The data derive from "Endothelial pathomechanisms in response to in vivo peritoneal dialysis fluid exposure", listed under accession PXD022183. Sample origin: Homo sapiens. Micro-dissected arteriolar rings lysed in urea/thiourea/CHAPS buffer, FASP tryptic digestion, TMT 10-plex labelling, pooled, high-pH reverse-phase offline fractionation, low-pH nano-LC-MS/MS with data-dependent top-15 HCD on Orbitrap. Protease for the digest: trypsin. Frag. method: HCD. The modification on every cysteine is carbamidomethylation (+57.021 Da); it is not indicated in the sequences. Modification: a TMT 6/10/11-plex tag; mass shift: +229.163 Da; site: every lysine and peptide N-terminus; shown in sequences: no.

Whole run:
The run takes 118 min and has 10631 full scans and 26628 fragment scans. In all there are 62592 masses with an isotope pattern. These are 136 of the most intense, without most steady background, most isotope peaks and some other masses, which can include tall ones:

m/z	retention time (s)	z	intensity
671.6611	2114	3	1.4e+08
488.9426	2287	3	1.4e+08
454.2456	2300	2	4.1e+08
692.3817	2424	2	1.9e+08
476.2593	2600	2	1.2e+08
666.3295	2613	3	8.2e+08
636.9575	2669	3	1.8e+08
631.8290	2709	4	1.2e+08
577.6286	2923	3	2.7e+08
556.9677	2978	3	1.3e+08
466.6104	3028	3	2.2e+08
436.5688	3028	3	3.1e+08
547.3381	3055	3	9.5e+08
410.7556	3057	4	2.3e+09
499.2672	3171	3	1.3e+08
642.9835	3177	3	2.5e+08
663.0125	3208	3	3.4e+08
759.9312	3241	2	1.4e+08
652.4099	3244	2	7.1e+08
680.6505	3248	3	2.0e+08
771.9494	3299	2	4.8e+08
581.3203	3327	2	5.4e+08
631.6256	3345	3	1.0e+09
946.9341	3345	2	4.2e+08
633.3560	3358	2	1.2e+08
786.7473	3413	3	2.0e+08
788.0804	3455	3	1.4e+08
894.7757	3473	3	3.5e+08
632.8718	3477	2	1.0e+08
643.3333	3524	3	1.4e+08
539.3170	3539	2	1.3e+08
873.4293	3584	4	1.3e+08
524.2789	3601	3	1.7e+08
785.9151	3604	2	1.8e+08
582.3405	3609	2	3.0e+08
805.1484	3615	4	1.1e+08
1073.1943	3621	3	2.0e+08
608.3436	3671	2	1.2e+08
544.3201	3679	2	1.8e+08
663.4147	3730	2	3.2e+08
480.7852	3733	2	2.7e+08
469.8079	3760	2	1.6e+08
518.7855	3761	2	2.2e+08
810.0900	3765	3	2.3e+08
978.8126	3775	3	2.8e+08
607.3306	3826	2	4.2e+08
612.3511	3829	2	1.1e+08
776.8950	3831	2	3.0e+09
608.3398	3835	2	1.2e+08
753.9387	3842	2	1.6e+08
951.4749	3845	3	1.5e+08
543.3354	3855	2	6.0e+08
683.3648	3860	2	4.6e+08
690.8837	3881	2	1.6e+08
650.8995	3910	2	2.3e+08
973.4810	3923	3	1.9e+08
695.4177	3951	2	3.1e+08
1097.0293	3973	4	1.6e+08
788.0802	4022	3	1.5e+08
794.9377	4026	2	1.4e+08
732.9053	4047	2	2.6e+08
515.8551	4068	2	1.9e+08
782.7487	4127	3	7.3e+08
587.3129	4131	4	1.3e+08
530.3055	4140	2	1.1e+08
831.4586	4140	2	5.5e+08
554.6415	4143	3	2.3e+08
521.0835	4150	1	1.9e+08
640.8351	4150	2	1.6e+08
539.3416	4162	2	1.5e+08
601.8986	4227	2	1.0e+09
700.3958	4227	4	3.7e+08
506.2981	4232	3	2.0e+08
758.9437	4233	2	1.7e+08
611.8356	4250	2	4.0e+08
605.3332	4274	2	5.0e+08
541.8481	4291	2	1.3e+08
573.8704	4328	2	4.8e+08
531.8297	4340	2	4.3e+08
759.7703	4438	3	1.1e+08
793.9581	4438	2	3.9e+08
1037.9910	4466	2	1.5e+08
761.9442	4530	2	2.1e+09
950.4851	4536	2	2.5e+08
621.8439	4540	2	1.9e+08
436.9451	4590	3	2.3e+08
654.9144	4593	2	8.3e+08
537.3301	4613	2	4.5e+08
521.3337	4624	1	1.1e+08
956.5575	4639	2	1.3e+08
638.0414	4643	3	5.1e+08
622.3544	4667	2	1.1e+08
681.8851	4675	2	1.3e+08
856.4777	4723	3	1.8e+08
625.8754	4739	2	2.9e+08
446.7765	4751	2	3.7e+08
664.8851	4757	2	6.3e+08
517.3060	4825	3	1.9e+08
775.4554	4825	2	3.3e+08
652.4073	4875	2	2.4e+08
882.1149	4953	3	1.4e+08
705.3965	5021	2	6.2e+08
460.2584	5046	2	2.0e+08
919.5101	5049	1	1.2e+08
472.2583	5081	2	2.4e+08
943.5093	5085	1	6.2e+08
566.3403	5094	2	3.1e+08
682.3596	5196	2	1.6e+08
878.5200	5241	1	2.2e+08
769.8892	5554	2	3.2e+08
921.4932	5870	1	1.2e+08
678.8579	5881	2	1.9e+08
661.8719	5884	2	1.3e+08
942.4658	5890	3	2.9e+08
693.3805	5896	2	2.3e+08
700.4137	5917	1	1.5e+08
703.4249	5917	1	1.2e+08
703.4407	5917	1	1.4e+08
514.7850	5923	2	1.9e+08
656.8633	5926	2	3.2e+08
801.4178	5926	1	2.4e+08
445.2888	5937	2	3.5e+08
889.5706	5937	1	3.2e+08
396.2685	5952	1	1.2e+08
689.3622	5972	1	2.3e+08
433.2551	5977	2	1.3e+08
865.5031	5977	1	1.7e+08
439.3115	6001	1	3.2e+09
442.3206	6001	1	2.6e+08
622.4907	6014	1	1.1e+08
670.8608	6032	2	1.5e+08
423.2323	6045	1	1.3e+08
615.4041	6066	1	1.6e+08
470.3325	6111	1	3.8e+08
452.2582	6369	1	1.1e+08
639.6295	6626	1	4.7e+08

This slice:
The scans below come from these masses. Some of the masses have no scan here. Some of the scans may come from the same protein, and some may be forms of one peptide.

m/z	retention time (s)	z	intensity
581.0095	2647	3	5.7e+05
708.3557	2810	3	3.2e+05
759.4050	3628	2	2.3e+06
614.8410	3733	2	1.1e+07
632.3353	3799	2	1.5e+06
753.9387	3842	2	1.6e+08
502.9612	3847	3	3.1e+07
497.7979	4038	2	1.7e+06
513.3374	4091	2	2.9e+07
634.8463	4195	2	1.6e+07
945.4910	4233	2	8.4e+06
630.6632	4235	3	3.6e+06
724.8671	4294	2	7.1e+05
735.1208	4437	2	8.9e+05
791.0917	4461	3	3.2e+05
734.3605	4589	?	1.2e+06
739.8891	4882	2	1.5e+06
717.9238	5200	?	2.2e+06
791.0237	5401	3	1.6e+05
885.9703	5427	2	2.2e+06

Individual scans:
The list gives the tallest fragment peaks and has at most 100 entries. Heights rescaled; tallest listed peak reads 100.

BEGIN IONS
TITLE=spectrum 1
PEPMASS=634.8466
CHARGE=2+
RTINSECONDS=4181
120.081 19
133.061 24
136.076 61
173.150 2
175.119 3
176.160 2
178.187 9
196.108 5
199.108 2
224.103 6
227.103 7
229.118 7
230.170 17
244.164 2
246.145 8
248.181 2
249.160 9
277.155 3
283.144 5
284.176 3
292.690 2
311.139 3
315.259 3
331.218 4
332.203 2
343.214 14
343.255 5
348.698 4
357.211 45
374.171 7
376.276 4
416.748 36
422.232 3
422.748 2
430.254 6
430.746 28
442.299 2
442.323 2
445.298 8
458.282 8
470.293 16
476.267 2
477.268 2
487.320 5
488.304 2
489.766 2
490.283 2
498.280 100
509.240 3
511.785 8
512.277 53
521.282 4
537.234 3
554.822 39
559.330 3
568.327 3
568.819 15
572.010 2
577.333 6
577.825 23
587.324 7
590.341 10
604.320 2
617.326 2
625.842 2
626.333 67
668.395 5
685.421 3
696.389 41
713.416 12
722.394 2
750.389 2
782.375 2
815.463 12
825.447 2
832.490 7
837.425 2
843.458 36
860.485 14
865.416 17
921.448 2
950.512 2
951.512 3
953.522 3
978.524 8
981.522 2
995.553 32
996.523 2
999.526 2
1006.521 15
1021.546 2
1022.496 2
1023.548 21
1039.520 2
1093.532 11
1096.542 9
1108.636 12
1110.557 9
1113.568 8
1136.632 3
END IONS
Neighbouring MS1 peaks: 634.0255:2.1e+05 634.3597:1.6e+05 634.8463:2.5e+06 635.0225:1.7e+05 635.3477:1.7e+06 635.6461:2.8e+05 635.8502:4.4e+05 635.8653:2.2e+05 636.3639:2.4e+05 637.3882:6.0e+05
Peptide call: TRPEFYLN
Match confidence: 0.98
Other contenders: -
Ion assignments: 120.081 [F immonium], 133.061 [y1], 136.076 [Y immonium], 199.108 [PE-CO internal], 227.103 [PE internal], 229.118 [y2-NH3], 230.170 [tag ion], 246.145 [y2], 249.160 [YL-CO internal], 277.155 [YL internal], 283.144 [FY-CO internal], 311.139 [FY internal], 331.218 [b1], 348.698 [b4-NH3 2+], 357.211 [b4 2+], 374.171 [PEF internal], 422.232 [b5-NH3 2+], 430.746 [b5 2+], 470.293 [b2-NH3], 487.320 [b2], 512.277 [b6 2+], 537.234 [PEFY internal], 568.819 [b7 2+], 625.842 [p-H2O 2+], 626.333 [p-NH3 2+], 685.421 [a4], 696.389 [b4-NH3], 713.416 [b4], 782.375 [y6], 832.490 [a5], 843.458 [b5-NH3], 860.485 [b5], 921.448 [y7-NH3], 995.553 [a6], 1006.521 [b6-NH3], 1023.548 [b6], 1108.636 [a7], 1136.632 [b7]

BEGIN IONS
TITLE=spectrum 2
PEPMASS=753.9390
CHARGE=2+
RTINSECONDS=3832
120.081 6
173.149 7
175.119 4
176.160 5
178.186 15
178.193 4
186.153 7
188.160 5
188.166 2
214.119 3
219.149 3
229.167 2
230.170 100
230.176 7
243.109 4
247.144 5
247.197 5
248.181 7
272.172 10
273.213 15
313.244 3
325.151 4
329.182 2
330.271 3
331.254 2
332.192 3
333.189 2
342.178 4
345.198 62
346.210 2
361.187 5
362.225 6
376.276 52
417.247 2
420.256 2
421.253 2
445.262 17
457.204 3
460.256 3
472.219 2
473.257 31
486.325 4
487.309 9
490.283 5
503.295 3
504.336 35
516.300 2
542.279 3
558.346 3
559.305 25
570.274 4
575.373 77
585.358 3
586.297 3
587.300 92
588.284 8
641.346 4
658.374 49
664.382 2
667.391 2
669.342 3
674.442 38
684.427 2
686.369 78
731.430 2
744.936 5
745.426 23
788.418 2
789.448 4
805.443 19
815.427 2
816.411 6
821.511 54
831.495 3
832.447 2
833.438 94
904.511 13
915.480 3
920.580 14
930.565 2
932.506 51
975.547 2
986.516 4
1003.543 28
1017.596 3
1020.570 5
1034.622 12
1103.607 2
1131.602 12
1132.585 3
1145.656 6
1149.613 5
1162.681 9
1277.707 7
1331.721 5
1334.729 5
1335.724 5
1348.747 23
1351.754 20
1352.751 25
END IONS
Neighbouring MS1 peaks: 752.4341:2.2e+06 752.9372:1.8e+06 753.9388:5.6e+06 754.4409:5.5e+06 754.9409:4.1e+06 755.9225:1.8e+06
Peptide call: DQNVFVAQK
Match confidence: 0.99
Other contenders: -
Ion assignments: 120.081 [F immonium], 214.119 [NV internal], 219.149 [VF-CO internal], 230.170 [tag ion], 243.109 [QN internal], 247.144 [VF internal], 342.178 [QNV internal], 345.198 [b1], 346.210 [VFV internal], 361.187 [NVF internal], 376.276 [y1], 445.262 [a2], 460.256 [NVFV internal], 473.257 [b2], 486.325 [y2-H2O], 487.309 [y2-NH3], 504.336 [y2], 558.346 [y3-NH3], 559.305 [a3], 570.274 [b3-NH3], 575.373 [y3], 587.300 [b3], 658.374 [a4], 669.342 [b4-NH3], 674.442 [y4], 686.369 [b4], 744.936 [p-H2O 2+], 745.426 [p-NH3 2+], 805.443 [a5], 815.427 [b5-H2O], 816.411 [b5-NH3], 821.511 [y5], 833.438 [b5], 904.511 [a6], 915.480 [b6-NH3], 920.580 [y6], 932.506 [b6], 975.547 [a7], 986.516 [b7-NH3], 1003.543 [b7], 1017.596 [y7-NH3], 1034.622 [y7], 1103.607 [a8], 1131.602 [b8], 1145.656 [y8-NH3], 1162.681 [y8]

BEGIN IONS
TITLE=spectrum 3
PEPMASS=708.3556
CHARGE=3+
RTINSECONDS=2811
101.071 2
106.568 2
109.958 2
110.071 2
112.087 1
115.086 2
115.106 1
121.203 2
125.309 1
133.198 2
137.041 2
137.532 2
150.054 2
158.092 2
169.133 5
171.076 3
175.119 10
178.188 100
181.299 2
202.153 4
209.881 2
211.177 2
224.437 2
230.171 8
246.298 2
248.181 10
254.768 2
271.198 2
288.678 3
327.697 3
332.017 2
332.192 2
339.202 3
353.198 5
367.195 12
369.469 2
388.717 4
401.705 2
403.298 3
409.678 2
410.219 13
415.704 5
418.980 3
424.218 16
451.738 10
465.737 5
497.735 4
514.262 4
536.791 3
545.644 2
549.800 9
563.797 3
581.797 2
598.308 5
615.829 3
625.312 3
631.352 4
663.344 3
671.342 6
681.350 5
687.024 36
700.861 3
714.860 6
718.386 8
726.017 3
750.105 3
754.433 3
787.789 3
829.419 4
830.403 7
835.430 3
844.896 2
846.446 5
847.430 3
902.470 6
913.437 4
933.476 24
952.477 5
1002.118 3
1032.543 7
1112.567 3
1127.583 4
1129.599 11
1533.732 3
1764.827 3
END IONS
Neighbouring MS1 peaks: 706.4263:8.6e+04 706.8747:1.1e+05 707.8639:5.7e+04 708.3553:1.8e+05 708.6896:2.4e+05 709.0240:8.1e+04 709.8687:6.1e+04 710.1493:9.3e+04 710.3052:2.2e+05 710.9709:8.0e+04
Peptide call: RW[Dioxidation]ENM[Oxidation]PVSQSLQTNR
Match confidence: 0.85
Other contenders: -
Ion assignments: 101.071 [Q immonium], 112.087 [R-NH3 immonium], 158.092 [y1-NH3], 175.119 [y1], 230.171 [tag ion], 367.195 [b3 2+], 415.704 [b4-NH3 2+], 424.218 [b4 2+], 497.735 [b5 2+], 631.352 [y5], 687.024 [p-CH4SO 3+], 718.386 [y6], 829.419 [b4-H2O], 830.403 [b4-NH3], 846.446 [y7], 847.430 [b4], 933.476 [y8], 1032.543 [y9], 1112.567 [y10-NH3], 1129.599 [y10]

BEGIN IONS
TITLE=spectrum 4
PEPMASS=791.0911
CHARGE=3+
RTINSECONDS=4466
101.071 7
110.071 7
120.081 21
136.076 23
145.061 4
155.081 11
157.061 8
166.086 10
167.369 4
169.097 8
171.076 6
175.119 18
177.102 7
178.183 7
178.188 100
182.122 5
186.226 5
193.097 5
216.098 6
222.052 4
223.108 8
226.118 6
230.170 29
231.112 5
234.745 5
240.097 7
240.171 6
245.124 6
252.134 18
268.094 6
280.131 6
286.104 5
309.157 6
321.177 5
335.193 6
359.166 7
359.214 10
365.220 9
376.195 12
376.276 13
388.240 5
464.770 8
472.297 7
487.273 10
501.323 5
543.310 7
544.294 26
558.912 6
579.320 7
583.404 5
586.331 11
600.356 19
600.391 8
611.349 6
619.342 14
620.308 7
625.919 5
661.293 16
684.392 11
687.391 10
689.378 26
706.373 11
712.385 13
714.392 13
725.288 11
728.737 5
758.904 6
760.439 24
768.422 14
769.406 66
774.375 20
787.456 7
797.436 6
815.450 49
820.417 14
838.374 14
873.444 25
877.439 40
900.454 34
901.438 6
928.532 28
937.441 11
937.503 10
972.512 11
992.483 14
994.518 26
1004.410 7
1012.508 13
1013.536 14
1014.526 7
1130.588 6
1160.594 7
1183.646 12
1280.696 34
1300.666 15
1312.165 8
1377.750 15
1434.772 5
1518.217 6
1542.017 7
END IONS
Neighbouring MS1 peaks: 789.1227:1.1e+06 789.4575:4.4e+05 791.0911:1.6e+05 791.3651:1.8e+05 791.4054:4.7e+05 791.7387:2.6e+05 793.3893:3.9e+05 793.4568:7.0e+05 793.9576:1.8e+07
Peptide call: GAQ[Deamidated]GPAGPAGPPGLIGEQGISGPR
Match confidence: 0.65
Other contenders: -
Ion assignments: 101.071 [Q immonium], 175.119 [y1], 226.118 [GPA internal], 230.170 [tag ion], 252.134 [GPP internal], 309.157 [GPPG internal], 365.220 [PPGL internal], 487.273 [b3], 544.294 [b4], 586.331 [y6], 684.392 [a6], 689.378 [y14 2+], 712.385 [b6], 714.392 [y7], 769.406 [b7], 900.454 [y9], 937.503 [b9], 994.518 [b10], 1013.536 [y10], 1183.646 [y12], 1280.696 [y13], 1377.750 [y14], 1434.772 [y15]

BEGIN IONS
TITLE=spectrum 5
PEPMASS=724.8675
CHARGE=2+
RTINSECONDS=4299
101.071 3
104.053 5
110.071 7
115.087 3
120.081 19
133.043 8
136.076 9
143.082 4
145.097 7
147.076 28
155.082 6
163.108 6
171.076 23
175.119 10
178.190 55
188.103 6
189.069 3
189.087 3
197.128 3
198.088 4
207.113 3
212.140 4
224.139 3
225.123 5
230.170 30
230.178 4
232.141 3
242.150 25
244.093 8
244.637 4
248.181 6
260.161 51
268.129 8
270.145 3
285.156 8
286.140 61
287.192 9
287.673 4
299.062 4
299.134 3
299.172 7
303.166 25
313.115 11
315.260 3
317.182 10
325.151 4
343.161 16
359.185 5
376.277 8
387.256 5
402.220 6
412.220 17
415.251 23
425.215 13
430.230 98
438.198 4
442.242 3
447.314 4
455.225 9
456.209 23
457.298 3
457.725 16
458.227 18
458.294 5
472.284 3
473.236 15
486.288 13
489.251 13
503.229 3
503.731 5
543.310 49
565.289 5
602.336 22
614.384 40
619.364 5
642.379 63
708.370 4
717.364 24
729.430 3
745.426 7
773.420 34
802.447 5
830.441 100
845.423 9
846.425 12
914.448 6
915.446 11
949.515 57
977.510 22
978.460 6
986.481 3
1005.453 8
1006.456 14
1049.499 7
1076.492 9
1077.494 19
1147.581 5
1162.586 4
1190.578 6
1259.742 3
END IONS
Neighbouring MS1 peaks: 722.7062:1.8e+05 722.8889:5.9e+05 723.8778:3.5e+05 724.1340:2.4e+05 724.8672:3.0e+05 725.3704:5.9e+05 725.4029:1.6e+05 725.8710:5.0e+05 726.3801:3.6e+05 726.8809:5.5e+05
Peptide call: GDSIDQCALIQ
Match confidence: 0.90
Other contenders: -
Ion assignments: 101.071 [Q immonium], 133.043 [C(cam) immonium], 147.076 [y1], 230.170 [tag ion], 242.150 [y2-H2O], 260.161 [y2], 287.192 [b1], 402.220 [b2], 489.251 [b3], 602.336 [b4], 717.364 [b5], 845.423 [b6], 1005.453 [b7], 1076.492 [b8]

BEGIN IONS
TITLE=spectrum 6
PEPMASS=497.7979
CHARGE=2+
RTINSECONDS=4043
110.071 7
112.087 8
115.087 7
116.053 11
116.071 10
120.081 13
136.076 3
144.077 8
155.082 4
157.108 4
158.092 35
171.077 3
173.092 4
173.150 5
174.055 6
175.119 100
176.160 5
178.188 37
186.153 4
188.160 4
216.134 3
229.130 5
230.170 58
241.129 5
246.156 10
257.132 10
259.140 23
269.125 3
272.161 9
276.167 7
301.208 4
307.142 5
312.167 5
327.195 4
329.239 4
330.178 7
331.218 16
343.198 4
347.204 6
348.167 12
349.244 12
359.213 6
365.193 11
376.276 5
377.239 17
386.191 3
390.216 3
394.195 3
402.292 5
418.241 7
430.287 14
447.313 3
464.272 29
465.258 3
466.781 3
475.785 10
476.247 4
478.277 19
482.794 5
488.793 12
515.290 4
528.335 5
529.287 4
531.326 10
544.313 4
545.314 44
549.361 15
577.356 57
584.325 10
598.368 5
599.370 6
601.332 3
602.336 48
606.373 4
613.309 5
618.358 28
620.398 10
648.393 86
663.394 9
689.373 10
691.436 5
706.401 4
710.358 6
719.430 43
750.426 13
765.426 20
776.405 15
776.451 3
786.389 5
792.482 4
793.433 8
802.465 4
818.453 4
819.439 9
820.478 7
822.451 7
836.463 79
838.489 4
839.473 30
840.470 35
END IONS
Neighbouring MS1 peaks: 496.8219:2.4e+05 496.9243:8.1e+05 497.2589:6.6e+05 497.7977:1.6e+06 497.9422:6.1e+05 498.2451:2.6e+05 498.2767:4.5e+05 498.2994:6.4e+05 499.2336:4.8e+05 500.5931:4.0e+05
Peptide call: FSLAATR
Match confidence: 0.99
Other contenders: -
Ion assignments: 112.087 [R-NH3 immonium], 120.081 [F immonium], 157.108 [y1-H2O], 158.092 [y1-NH3], 175.119 [y1], 230.170 [tag ion], 259.140 [y2-NH3], 272.161 [SLA internal], 276.167 [y2], 330.178 [y3-NH3], 343.198 [SLAA internal], 347.204 [y3], 349.244 [a1], 377.239 [b1], 418.241 [y4], 464.272 [b2], 488.793 [p-H2O 2+], 531.326 [y5], 549.361 [a3], 577.356 [b3], 601.332 [y6-NH3], 618.358 [y6], 620.398 [a4], 648.393 [b4], 691.436 [a5], 719.430 [b5], 792.482 [a6], 802.465 [b6-H2O], 820.478 [b6]

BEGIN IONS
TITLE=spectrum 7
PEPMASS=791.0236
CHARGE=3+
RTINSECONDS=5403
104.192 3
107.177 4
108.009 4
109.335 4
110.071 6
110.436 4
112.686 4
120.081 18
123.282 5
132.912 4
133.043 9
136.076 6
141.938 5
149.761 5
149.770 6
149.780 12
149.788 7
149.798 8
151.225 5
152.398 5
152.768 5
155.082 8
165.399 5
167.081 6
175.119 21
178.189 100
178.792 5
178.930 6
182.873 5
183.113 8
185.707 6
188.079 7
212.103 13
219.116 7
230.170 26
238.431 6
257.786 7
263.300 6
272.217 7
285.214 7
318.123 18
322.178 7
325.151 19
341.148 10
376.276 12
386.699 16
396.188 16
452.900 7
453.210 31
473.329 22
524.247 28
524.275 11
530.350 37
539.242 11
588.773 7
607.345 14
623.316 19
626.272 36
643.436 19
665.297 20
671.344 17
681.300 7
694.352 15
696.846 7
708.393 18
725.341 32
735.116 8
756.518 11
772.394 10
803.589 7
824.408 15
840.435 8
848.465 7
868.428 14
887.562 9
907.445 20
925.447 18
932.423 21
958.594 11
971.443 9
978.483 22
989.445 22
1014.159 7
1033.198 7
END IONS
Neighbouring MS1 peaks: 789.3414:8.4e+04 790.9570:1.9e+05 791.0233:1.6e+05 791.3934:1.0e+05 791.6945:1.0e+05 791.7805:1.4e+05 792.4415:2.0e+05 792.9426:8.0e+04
Peptide call: M[Oxidation]FFTCGPNEAM[Oxidation]VVSGFCR
Match confidence: 0.99
Other contenders: -
Ion assignments: 120.081 [F immonium], 133.043 [C(cam) immonium], 175.119 [y1], 230.170 [tag ion], 318.123 [y2-NH3], 341.148 [PNE internal], 524.275 [b2], 539.242 [y4], 607.345 [b3-CH4SO], 626.272 [y5], 671.344 [b3], 708.393 [b4-CH4SO], 725.341 [y6], 772.394 [b4], 824.408 [y7], 868.428 [b5-CH4SO], 907.445 [y8-CH4SO], 925.447 [b6-CH4SO], 932.423 [b5], 971.443 [y8], 978.483 [y9-CH4SO], 989.445 [b6]

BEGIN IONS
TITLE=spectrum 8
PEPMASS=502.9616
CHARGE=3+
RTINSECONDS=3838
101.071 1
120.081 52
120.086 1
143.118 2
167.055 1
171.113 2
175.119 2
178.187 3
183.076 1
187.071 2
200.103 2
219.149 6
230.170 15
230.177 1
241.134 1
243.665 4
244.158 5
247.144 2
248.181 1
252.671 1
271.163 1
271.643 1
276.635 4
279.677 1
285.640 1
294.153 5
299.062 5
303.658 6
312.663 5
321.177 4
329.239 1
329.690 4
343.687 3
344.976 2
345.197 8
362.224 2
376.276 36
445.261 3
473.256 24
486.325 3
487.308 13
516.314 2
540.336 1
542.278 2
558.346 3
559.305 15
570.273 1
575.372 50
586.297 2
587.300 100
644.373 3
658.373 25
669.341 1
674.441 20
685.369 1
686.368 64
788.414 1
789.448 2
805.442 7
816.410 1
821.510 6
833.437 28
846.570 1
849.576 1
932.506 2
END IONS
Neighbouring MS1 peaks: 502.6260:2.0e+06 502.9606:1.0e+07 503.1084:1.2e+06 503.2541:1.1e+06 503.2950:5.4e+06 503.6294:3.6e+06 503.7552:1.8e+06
Same neutral mass as scan 2, at another charge and at about the same time. Shared peaks include that scan's b3, b4, b5, b6, y1, y3, y4 and y5.
Peptide call: DQNVFVAQK
Match confidence: 0.99
Other contenders: -
Ion assignments: 101.071 [Q immonium], 120.081 [F immonium], 143.118 [VA-CO internal], 171.113 [VA internal], 200.103 [AQ internal], 219.149 [VF-CO internal], 230.170 [tag ion], 244.158 [y2-NH3 2+], 247.144 [VF internal], 252.671 [y2 2+], 279.677 [y3-NH3 2+], 345.197 [b1], 376.276 [y1], 445.261 [a2], 473.256 [b2], 486.325 [y2-H2O], 487.308 [y2-NH3], 558.346 [y3-NH3], 559.305 [a3], 570.273 [b3-NH3], 575.372 [y3], 587.300 [b3], 658.373 [a4], 669.341 [b4-NH3], 674.441 [y4], 686.368 [b4], 805.442 [a5], 816.410 [b5-NH3], 821.510 [y5], 833.437 [b5], 932.506 [b6]

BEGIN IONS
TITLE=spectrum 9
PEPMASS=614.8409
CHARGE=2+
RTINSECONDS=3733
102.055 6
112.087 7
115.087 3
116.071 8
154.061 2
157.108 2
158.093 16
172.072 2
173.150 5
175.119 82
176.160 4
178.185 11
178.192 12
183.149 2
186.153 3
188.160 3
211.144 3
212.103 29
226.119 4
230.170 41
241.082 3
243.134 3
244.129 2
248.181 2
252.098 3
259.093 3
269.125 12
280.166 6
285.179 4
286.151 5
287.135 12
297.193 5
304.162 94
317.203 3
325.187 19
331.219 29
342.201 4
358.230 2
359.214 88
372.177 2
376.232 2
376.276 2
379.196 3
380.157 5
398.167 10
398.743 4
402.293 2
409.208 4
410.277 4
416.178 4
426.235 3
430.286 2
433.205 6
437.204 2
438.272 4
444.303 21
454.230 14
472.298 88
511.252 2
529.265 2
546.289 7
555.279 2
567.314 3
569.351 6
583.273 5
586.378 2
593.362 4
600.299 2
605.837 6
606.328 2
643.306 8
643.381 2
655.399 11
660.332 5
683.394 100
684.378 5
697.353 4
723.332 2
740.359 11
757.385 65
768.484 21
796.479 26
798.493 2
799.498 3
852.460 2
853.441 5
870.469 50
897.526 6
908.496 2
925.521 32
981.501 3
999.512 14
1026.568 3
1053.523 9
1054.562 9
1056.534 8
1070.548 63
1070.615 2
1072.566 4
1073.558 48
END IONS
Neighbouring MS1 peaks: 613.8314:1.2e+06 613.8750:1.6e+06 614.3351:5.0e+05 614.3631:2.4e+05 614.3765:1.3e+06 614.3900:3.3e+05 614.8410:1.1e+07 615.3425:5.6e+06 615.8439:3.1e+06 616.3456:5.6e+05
Peptide call: ELPNIEER
Match confidence: 0.99
Other contenders: -
Ion assignments: 102.055 [E immonium], 112.087 [R-NH3 immonium], 157.108 [y1-H2O], 158.093 [y1-NH3], 175.119 [y1], 183.149 [LP-CO internal], 211.144 [LP internal], 212.103 [PN internal], 230.170 [tag ion], 241.082 [EE-H2O internal], 243.134 [IE internal], 259.093 [EE internal], 286.151 [y2-H2O], 287.135 [y2-NH3], 304.162 [y2], 325.187 [LPN internal], 331.219 [a1], 359.214 [b1], 372.177 [IEE internal], 379.196 [y6 2+], 416.178 [y3-NH3], 433.205 [y3], 438.272 [LPNI internal], 444.303 [a2], 454.230 [PNIE internal], 472.298 [b2], 529.265 [y4-NH3], 546.289 [y4], 569.351 [b3], 583.273 [PNIEE internal], 605.837 [p-H2O 2+], 606.328 [p-NH3 2+], 643.306 [y5-NH3], 655.399 [a4], 660.332 [y5], 683.394 [b4], 740.359 [y6-NH3], 757.385 [y6], 768.484 [a5], 796.479 [b5], 852.460 [y7-H2O], 853.441 [y7-NH3], 870.469 [y7], 897.526 [a6], 908.496 [b6-NH3], 925.521 [b6], 1026.568 [a7], 1054.562 [b7]

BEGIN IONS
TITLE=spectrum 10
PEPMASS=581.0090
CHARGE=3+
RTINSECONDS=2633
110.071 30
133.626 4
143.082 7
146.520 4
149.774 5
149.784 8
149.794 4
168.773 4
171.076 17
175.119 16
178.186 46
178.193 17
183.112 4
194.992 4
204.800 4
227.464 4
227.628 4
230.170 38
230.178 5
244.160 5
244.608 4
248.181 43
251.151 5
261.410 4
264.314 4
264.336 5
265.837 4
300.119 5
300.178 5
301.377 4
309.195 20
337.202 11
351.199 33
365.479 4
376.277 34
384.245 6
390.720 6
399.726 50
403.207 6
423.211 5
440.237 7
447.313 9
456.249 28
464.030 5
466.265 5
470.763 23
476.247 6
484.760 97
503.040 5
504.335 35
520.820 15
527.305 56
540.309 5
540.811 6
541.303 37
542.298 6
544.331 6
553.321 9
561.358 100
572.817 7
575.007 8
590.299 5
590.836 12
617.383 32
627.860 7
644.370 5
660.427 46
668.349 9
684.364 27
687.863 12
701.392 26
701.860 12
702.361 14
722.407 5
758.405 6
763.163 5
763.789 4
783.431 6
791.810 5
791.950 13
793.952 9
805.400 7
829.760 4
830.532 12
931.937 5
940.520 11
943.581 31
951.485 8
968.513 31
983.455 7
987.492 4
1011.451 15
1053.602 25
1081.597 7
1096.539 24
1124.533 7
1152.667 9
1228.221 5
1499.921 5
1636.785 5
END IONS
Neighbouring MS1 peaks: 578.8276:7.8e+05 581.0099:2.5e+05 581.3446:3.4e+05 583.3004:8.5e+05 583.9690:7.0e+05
Peptide call: RGNSGPP[Oxidation]GIVGQK
Match confidence: 0.90
Other contenders: -
Ion assignments: 143.082 [P[Oxidation]G-CO internal], 171.076 [P[Oxidation]G internal], 230.170 [tag ion], 244.160 [y2-NH3 2+], 351.199 [b5 2+], 376.277 [y1], 390.720 [b6-H2O 2+], 399.726 [b6 2+], 456.249 [b7 2+], 476.247 [b8-NH3 2+], 484.760 [b8 2+], 504.335 [y2], 520.820 [y8 2+], 540.309 [b3-NH3], 541.303 [b9 2+], 544.331 [y3-NH3], 561.358 [y3], 575.007 [p-H2O 3+], 590.836 [b10 2+], 644.370 [b4], 660.427 [y4], 684.364 [b5-NH3], 701.392 [b5], 830.532 [y6], 940.520 [a8], 943.581 [y7], 951.485 [b8-NH3], 968.513 [b8], 1053.602 [a9], 1081.597 [b9]

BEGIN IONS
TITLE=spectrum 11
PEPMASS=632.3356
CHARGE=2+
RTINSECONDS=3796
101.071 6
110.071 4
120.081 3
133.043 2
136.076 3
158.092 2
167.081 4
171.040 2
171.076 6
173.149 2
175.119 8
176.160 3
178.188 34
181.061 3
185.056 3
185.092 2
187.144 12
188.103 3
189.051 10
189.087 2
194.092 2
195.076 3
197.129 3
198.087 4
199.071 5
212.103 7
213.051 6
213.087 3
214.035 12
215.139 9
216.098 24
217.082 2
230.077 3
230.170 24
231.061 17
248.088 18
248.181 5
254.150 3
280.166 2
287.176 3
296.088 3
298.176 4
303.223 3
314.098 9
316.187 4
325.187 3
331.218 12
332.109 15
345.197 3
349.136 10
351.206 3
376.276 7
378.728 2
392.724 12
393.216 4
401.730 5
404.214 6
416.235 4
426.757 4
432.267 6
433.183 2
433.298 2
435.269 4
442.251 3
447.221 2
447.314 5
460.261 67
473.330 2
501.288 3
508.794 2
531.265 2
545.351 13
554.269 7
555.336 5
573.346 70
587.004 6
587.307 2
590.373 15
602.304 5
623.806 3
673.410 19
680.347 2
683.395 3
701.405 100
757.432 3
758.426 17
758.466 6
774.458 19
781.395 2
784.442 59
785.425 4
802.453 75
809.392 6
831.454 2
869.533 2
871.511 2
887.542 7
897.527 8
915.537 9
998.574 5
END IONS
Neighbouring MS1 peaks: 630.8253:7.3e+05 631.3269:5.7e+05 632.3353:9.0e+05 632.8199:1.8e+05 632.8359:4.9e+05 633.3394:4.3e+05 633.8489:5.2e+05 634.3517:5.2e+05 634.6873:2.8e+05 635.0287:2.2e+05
Peptide call: TELQTITND
Match confidence: 0.99
Other contenders: -
Ion assignments: 101.071 [Q immonium], 187.144 [TI-CO internal], 188.103 [TN-CO internal], 197.129 [TI-H2O internal], 198.087 [TN-H2O internal], 215.139 [TI internal], 216.098 [TN internal], 230.077 [y2-H2O], 230.170 [tag ion], 231.061 [y2-NH3], 248.088 [y2], 298.176 [TIT-H2O internal], 303.223 [a1], 316.187 [TIT internal], 331.218 [b1], 332.109 [y3-NH3], 349.136 [y3], 432.267 [a2], 442.251 [b2-H2O], 460.261 [b2], 545.351 [a3], 555.336 [b3-H2O], 573.346 [b3], 673.410 [a4], 683.395 [b4-H2O], 701.405 [b4], 774.458 [a5], 784.442 [b5-H2O], 785.425 [b5-NH3], 802.453 [b5], 887.542 [a6], 897.527 [b6-H2O], 915.537 [b6], 998.574 [b7-H2O]

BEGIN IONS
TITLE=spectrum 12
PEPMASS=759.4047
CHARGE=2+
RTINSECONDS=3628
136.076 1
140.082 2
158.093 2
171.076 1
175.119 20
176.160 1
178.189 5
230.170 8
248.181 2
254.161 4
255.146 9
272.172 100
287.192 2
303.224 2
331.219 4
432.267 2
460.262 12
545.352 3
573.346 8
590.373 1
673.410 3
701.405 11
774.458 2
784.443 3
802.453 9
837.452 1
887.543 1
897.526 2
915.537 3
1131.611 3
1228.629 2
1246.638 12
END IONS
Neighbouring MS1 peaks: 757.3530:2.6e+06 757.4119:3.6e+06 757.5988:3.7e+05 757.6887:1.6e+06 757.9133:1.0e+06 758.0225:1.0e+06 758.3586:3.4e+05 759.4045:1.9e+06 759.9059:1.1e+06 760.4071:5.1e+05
Compared with scan 11, this peptide measures about 254.14 Da heavier. Recurring here: scan 11's b1, b2, b3, b4, b5 and b6.
Peptide call: TELQTITN[Deamidated]DPR
Match confidence: 0.95
Other contenders: -
Ion assignments: 158.093 [y1-NH3], 175.119 [y1], 230.170 [tag ion], 254.161 [y2-H2O], 255.146 [y2-NH3], 272.172 [y2], 303.224 [a1], 331.219 [b1], 432.267 [a2], 460.262 [b2], 545.352 [a3], 573.346 [b3], 673.410 [a4], 701.405 [b4], 774.458 [a5], 784.443 [b5-H2O], 802.453 [b5], 887.543 [a6], 897.526 [b6-H2O], 915.537 [b6], 1131.611 [b8], 1228.629 [b9-H2O], 1246.638 [b9]

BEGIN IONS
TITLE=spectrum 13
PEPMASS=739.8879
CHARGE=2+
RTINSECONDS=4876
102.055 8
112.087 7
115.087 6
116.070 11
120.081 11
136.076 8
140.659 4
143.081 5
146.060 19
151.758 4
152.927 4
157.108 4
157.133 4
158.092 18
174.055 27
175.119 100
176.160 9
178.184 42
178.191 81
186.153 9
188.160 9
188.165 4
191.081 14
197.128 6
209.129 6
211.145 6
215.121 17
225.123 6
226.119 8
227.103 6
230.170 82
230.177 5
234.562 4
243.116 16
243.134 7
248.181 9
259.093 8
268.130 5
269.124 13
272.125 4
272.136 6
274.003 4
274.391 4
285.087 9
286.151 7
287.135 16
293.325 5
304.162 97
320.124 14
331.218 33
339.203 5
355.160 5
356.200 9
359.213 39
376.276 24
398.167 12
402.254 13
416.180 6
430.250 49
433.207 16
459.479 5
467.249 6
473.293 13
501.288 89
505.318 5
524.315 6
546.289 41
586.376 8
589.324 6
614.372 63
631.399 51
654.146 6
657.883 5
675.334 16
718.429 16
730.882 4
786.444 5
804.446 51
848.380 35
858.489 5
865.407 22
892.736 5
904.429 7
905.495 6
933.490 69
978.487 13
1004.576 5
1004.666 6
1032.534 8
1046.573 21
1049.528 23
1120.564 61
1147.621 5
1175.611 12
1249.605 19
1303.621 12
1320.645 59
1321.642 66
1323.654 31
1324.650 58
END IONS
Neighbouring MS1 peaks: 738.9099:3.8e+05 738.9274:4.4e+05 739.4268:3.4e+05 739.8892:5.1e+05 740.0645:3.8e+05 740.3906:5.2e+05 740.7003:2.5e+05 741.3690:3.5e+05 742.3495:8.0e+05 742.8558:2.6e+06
Peptide call: EAAIW[Trp->Kynurenin]ELEER
Match confidence: 0.90
Other contenders: -
Ion assignments: 102.055 [E immonium], 112.087 [R-NH3 immonium], 115.087 [AA-CO internal], 143.081 [AA internal], 157.108 [y1-H2O], 158.092 [y1-NH3], 175.119 [y1], 225.123 [EL-H2O internal], 230.170 [tag ion], 243.134 [EL internal], 259.093 [EE internal], 286.151 [y2-H2O], 287.135 [y2-NH3], 304.162 [y2], 320.124 [W[Trp->Kynurenin]E internal], 331.218 [a1], 359.213 [b1], 402.254 [a2], 416.180 [y3-NH3], 430.250 [b2], 433.207 [y3], 473.293 [a3], 501.288 [b3], 546.289 [y4], 586.376 [a4], 614.372 [b4], 675.334 [y5], 730.882 [p-H2O 2+], 804.446 [b5], 848.380 [y6-NH3], 865.407 [y6], 905.495 [a6], 933.490 [b6], 978.487 [y7], 1046.573 [b7], 1049.528 [y8], 1120.564 [y9], 1147.621 [a8], 1175.611 [b8]

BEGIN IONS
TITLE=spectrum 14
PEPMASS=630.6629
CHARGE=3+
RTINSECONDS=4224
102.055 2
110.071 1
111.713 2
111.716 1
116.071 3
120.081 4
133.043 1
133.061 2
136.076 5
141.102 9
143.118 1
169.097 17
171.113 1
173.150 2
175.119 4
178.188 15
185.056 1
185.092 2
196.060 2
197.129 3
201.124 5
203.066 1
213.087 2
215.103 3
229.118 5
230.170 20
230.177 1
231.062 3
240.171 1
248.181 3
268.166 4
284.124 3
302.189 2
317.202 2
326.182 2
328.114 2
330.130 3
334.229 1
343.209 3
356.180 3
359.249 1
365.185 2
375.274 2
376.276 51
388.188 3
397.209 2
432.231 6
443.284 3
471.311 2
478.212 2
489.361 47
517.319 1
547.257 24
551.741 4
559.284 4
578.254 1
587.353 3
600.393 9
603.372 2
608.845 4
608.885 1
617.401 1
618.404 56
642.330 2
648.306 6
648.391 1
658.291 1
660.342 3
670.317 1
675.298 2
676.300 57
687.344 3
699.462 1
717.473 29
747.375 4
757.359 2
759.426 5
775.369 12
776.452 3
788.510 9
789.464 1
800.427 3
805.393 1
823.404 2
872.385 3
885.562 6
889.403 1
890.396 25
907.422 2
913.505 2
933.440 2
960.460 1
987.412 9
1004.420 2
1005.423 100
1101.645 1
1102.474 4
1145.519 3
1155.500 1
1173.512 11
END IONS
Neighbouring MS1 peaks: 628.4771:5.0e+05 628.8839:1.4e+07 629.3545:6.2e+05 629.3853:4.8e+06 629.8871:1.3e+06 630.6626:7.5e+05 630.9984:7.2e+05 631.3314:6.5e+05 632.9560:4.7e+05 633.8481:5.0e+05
Peptide call: SDDEVDDPAVELK
Match confidence: 0.99
Other contenders: -
Ion assignments: 102.055 [E immonium], 141.102 [PA-CO internal], 143.118 [AV-CO internal], 169.097 [PA internal], 171.113 [AV internal], 185.092 [DP-CO internal], 201.124 [EV-CO internal], 203.066 [DD-CO internal], 213.087 [DP internal], 215.103 [VD internal], 229.118 [EV internal], 230.170 [tag ion], 231.062 [DD internal], 268.166 [PAV internal], 284.124 [DPA internal], 317.202 [b1], 328.114 [DDP internal], 330.130 [VDD internal], 359.249 [y1-NH3], 376.276 [y1], 397.209 [PAVE internal], 432.231 [b2], 443.284 [y6 2+], 489.361 [y2], 547.257 [b3], 600.393 [y3-H2O], 618.404 [y3], 648.306 [a4], 658.291 [b4-H2O], 676.300 [b4], 699.462 [y4-H2O], 717.473 [y4], 747.375 [a5], 757.359 [b5-H2O], 775.369 [b5], 788.510 [y5], 872.385 [b6-H2O], 885.562 [y6], 890.396 [b6], 987.412 [b7-H2O], 1005.423 [b7], 1102.474 [b8], 1145.519 [a9], 1155.500 [b9-H2O], 1173.512 [b9]

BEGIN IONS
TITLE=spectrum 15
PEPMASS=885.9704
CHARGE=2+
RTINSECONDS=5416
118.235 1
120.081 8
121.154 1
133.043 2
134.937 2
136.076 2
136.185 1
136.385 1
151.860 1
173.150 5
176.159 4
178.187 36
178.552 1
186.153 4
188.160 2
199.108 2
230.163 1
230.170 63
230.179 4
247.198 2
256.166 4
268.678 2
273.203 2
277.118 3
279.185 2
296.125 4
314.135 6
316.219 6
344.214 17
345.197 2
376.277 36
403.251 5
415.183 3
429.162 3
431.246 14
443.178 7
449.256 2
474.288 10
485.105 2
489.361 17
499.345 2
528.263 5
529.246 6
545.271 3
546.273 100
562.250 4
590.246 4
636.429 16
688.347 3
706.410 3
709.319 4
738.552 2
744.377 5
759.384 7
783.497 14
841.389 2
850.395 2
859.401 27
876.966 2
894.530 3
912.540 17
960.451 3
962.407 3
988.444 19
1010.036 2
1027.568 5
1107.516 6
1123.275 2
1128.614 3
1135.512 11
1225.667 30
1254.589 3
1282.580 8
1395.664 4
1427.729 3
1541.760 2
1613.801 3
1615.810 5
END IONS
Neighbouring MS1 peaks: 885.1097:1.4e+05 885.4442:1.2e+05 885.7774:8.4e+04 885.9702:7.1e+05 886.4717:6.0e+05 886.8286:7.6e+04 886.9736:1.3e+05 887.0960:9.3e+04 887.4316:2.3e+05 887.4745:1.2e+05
Peptide call: NSDPTDEFFLK
Match confidence: 0.99
Other contenders: -
Ion assignments: 120.081 [F immonium], 199.108 [PT internal], 230.170 [tag ion], 277.118 [EF internal], 296.125 [DPT-H2O internal], 314.135 [DPT internal], 316.219 [a1], 344.214 [b1], 376.277 [y1], 403.251 [a2], 429.162 [DPTD internal], 431.246 [b2], 443.178 [PTDE internal], 489.361 [y2], 528.263 [b3-H2O], 529.246 [b3-NH3], 546.273 [b3], 590.246 [PTDEF internal], 636.429 [y3], 744.377 [b5], 783.497 [y4], 841.389 [b6-H2O], 859.401 [b6], 876.966 [p-H2O 2+], 894.530 [y5-H2O], 912.540 [y5], 960.451 [a7], 988.444 [b7], 1027.568 [y6], 1107.516 [a8], 1128.614 [y7], 1135.512 [b8], 1225.667 [y8], 1254.589 [a9], 1282.580 [b9], 1395.664 [b10], 1427.729 [y10]

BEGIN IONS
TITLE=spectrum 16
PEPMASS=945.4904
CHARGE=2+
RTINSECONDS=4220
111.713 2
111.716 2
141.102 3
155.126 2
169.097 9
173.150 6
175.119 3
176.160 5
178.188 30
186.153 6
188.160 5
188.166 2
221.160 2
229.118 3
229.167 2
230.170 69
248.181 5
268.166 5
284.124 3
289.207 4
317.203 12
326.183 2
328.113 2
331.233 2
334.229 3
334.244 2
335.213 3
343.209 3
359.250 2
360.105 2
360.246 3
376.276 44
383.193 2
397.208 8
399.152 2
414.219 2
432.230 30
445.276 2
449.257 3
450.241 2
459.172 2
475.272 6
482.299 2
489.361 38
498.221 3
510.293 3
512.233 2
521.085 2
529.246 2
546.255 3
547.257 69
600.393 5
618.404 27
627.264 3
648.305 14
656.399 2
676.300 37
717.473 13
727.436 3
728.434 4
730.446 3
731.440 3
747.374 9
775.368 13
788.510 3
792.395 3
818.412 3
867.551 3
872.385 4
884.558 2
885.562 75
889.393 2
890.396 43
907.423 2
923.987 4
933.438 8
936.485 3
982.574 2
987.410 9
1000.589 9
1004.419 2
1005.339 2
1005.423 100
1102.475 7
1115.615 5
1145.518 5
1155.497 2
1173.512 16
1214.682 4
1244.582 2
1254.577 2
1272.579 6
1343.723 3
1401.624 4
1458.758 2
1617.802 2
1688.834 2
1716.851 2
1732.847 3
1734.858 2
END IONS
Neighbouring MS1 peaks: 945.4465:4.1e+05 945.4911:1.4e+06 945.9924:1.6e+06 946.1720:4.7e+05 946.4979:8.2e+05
The same neutral mass as scan 14, in a different charge state and at about the same time. The peaks in common include scan 14's b8, b9, y1, y2, y3, y4, y5 and y6.
Peptide call: SDDEVDDPAVELK
Match confidence: 0.99
Other contenders: -
Ion assignments: 141.102 [PA-CO internal], 169.097 [PA internal], 229.118 [EV internal], 230.170 [tag ion], 268.166 [PAV internal], 284.124 [DPA internal], 289.207 [a1], 317.203 [b1], 328.113 [DDP internal], 359.250 [y1-NH3], 360.105 [DDE internal], 376.276 [y1], 383.193 [DPAV internal], 397.208 [PAVE internal], 399.152 [DDPA internal], 414.219 [b2-H2O], 432.230 [b2], 459.172 [DDEV internal], 489.361 [y2], 510.293 [PAVEL internal], 529.246 [b3-H2O], 547.257 [b3], 600.393 [y3-H2O], 618.404 [y3], 648.305 [a4], 676.300 [b4], 717.473 [y4], 747.374 [a5], 775.368 [b5], 788.510 [y5], 867.551 [y6-H2O], 872.385 [b6-H2O], 885.562 [y6], 890.396 [b6], 936.485 [p-H2O 2+], 982.574 [y7-H2O], 987.410 [b7-H2O], 1000.589 [y7], 1005.423 [b7], 1102.475 [b8], 1115.615 [y8], 1145.518 [a9], 1155.497 [b9-H2O], 1173.512 [b9], 1214.682 [y9], 1244.582 [a10], 1254.577 [b10-H2O], 1272.579 [b10], 1343.723 [y10], 1401.624 [b11], 1458.758 [y11]

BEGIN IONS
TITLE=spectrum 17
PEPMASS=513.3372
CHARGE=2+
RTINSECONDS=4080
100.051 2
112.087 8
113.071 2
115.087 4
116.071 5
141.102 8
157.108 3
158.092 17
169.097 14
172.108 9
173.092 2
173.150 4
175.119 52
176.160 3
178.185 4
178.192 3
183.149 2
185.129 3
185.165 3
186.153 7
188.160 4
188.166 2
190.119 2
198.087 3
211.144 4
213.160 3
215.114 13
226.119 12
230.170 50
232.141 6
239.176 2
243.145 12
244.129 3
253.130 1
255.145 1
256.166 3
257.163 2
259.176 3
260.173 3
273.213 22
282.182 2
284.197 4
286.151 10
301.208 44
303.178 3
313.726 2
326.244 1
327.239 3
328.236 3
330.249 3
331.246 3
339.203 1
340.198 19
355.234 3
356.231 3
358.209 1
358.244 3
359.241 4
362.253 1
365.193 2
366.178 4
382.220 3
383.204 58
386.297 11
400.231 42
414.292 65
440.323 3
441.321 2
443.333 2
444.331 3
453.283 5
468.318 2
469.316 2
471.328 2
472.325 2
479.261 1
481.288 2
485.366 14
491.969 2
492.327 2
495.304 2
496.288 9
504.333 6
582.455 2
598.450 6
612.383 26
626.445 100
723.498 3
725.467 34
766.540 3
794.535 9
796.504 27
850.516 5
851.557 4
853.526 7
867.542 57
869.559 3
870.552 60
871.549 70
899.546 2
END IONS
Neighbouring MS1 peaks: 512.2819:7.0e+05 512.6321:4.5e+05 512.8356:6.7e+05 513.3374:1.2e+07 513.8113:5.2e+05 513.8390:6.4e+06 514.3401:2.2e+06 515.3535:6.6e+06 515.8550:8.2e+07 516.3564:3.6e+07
Peptide call: ALVLPAGR
Match confidence: 0.99
Other contenders: -
Ion assignments: 112.087 [R-NH3 immonium], 141.102 [PA-CO internal], 157.108 [y1-H2O], 158.092 [y1-NH3], 169.097 [PA internal], 175.119 [y1], 183.149 [LP-CO internal], 185.165 [LV-CO internal], 211.144 [LP internal], 213.160 [LV internal], 215.114 [y2-NH3], 226.119 [PAG internal], 230.170 [tag ion], 232.141 [y2], 257.163 [y5 2+], 273.213 [a1], 282.182 [LPA internal], 286.151 [y3-NH3], 301.208 [b1], 303.178 [y3], 326.244 [LVL internal], 339.203 [LPAG internal], 382.220 [y4-H2O], 383.204 [y4-NH3], 386.297 [a2], 400.231 [y4], 414.292 [b2], 485.366 [a3], 496.288 [y5-NH3], 504.333 [p-H2O 2+], 598.450 [a4], 612.383 [y6], 626.445 [b4], 723.498 [b5], 725.467 [y7], 766.540 [a6], 794.535 [b6], 851.557 [b7]

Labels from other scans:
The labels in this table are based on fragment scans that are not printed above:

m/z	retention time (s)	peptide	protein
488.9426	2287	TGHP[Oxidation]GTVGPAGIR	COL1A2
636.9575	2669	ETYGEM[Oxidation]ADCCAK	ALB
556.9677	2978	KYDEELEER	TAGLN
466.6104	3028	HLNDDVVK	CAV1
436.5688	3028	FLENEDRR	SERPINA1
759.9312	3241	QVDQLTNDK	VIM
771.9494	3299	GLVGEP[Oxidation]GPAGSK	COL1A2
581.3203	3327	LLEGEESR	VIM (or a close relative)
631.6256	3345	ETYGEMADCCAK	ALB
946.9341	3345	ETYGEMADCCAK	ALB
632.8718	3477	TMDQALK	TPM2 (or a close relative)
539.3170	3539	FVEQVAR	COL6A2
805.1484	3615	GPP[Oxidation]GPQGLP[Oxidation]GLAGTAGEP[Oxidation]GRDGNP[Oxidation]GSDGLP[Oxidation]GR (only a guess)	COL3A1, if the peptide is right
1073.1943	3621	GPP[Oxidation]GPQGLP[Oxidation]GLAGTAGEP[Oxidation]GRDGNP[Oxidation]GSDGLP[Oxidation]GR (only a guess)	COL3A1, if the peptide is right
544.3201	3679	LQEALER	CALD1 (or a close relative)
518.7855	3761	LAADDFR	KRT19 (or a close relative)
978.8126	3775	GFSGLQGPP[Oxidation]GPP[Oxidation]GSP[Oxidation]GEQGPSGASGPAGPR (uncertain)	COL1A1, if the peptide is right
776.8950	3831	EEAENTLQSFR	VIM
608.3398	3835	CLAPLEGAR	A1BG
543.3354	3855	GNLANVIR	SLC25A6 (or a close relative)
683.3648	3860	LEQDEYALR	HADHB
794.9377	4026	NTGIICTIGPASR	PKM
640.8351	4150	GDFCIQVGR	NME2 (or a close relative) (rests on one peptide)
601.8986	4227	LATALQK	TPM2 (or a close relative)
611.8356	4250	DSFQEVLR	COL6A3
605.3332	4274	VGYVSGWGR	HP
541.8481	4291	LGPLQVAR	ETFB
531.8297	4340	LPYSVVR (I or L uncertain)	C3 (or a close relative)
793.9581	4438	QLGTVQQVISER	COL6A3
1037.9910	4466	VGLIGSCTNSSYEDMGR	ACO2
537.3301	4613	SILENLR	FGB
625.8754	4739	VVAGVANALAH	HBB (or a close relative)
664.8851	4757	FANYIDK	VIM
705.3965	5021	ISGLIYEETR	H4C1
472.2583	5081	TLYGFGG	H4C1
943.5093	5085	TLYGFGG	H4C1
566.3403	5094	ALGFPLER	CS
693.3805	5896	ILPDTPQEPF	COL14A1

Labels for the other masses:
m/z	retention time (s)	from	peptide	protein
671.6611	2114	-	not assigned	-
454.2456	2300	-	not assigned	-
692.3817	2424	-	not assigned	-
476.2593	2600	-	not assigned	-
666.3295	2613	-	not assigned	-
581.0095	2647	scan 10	RGNSGPP[Oxidation]GIVGQK	COL6A3
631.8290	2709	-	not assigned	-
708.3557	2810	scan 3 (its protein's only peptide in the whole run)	RW[Dioxidation]ENM[Oxidation]PVSQSLQTNR	VPS36 (rests on one peptide)
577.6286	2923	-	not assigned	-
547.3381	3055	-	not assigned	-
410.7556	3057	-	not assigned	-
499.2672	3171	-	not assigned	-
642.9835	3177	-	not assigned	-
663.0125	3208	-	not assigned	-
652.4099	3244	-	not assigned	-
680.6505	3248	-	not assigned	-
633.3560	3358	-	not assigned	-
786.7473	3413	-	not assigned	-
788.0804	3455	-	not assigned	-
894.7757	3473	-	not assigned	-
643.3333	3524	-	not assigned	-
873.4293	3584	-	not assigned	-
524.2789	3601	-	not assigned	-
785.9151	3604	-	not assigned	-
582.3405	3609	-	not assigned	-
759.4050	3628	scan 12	TELQTITN[Deamidated]DPR	COL6A3
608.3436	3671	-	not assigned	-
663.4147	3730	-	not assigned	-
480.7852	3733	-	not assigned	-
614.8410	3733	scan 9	ELPNIEER	COL6A3
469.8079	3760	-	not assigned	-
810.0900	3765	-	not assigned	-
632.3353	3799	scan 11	TELQTITND	COL6A3
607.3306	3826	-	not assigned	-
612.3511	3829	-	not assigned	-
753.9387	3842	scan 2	DQNVFVAQK	COL6A3
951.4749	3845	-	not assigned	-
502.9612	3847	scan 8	DQNVFVAQK	COL6A3
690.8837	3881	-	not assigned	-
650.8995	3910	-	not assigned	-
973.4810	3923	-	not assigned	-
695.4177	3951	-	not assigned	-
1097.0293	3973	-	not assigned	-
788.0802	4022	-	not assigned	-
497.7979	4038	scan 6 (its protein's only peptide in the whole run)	FSLAATR	TMOD2 (or a close relative) (rests on one peptide)
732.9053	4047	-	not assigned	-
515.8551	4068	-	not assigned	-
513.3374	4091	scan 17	ALVLPAGR	COL6A3
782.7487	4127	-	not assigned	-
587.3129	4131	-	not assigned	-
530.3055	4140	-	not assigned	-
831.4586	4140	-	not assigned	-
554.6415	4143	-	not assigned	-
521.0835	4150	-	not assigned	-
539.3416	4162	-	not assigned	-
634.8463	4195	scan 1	TRPEFYLN	COL6A3
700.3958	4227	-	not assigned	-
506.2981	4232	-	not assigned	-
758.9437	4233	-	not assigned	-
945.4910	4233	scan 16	SDDEVDDPAVELK	COL6A3
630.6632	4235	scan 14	SDDEVDDPAVELK	COL6A3
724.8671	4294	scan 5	GDSIDQCALIQ	COL6A3
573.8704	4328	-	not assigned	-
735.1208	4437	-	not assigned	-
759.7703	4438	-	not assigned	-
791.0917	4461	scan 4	GAQ[Deamidated]GPAGPAGPPGLIGEQGISGPR (uncertain)	COL6A3, if the peptide is right
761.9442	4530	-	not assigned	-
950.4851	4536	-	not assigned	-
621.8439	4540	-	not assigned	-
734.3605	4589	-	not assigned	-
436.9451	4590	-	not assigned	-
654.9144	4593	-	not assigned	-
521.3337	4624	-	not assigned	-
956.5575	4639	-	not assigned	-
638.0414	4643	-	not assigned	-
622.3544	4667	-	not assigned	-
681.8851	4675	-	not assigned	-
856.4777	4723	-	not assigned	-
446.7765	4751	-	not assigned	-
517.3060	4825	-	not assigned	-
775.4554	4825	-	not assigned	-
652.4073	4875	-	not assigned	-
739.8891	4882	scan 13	EAAIW[Trp->Kynurenin]ELEER	SLK
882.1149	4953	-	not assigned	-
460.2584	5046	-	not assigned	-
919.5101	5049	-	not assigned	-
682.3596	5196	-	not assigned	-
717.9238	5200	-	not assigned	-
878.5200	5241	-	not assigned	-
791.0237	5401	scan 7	M[Oxidation]FFTCGPNEAM[Oxidation]VVSGFCR	FLOT1
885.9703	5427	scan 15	NSDPTDEFFLK	COL6A3
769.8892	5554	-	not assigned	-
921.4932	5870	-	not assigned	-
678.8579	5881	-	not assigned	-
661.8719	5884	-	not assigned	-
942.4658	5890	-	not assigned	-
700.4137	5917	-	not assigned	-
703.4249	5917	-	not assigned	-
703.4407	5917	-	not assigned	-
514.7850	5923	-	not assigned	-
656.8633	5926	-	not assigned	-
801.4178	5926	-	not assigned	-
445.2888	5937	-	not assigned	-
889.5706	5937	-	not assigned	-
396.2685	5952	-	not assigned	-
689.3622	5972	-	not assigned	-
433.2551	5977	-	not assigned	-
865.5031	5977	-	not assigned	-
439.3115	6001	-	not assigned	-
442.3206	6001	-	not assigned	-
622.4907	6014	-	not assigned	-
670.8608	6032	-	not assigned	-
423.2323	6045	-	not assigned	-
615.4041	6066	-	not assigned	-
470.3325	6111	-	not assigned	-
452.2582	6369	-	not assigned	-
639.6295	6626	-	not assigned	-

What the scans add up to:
- Scans 1, 2, 5, 8, 9, 10, 11, 12, 14, 15, 16 and 17: 10 peptides of Collagen alpha-3(VI) chain (COL6A3, P12111). These scans cover residues 1076-1083, 1348-1360, 1581-1591, 1601-1608, 1684-1694, 1848-1856, 2343-2355, 2371-2381 and 2565-2572 of its 3177 residues. Scan 4 may belong here too.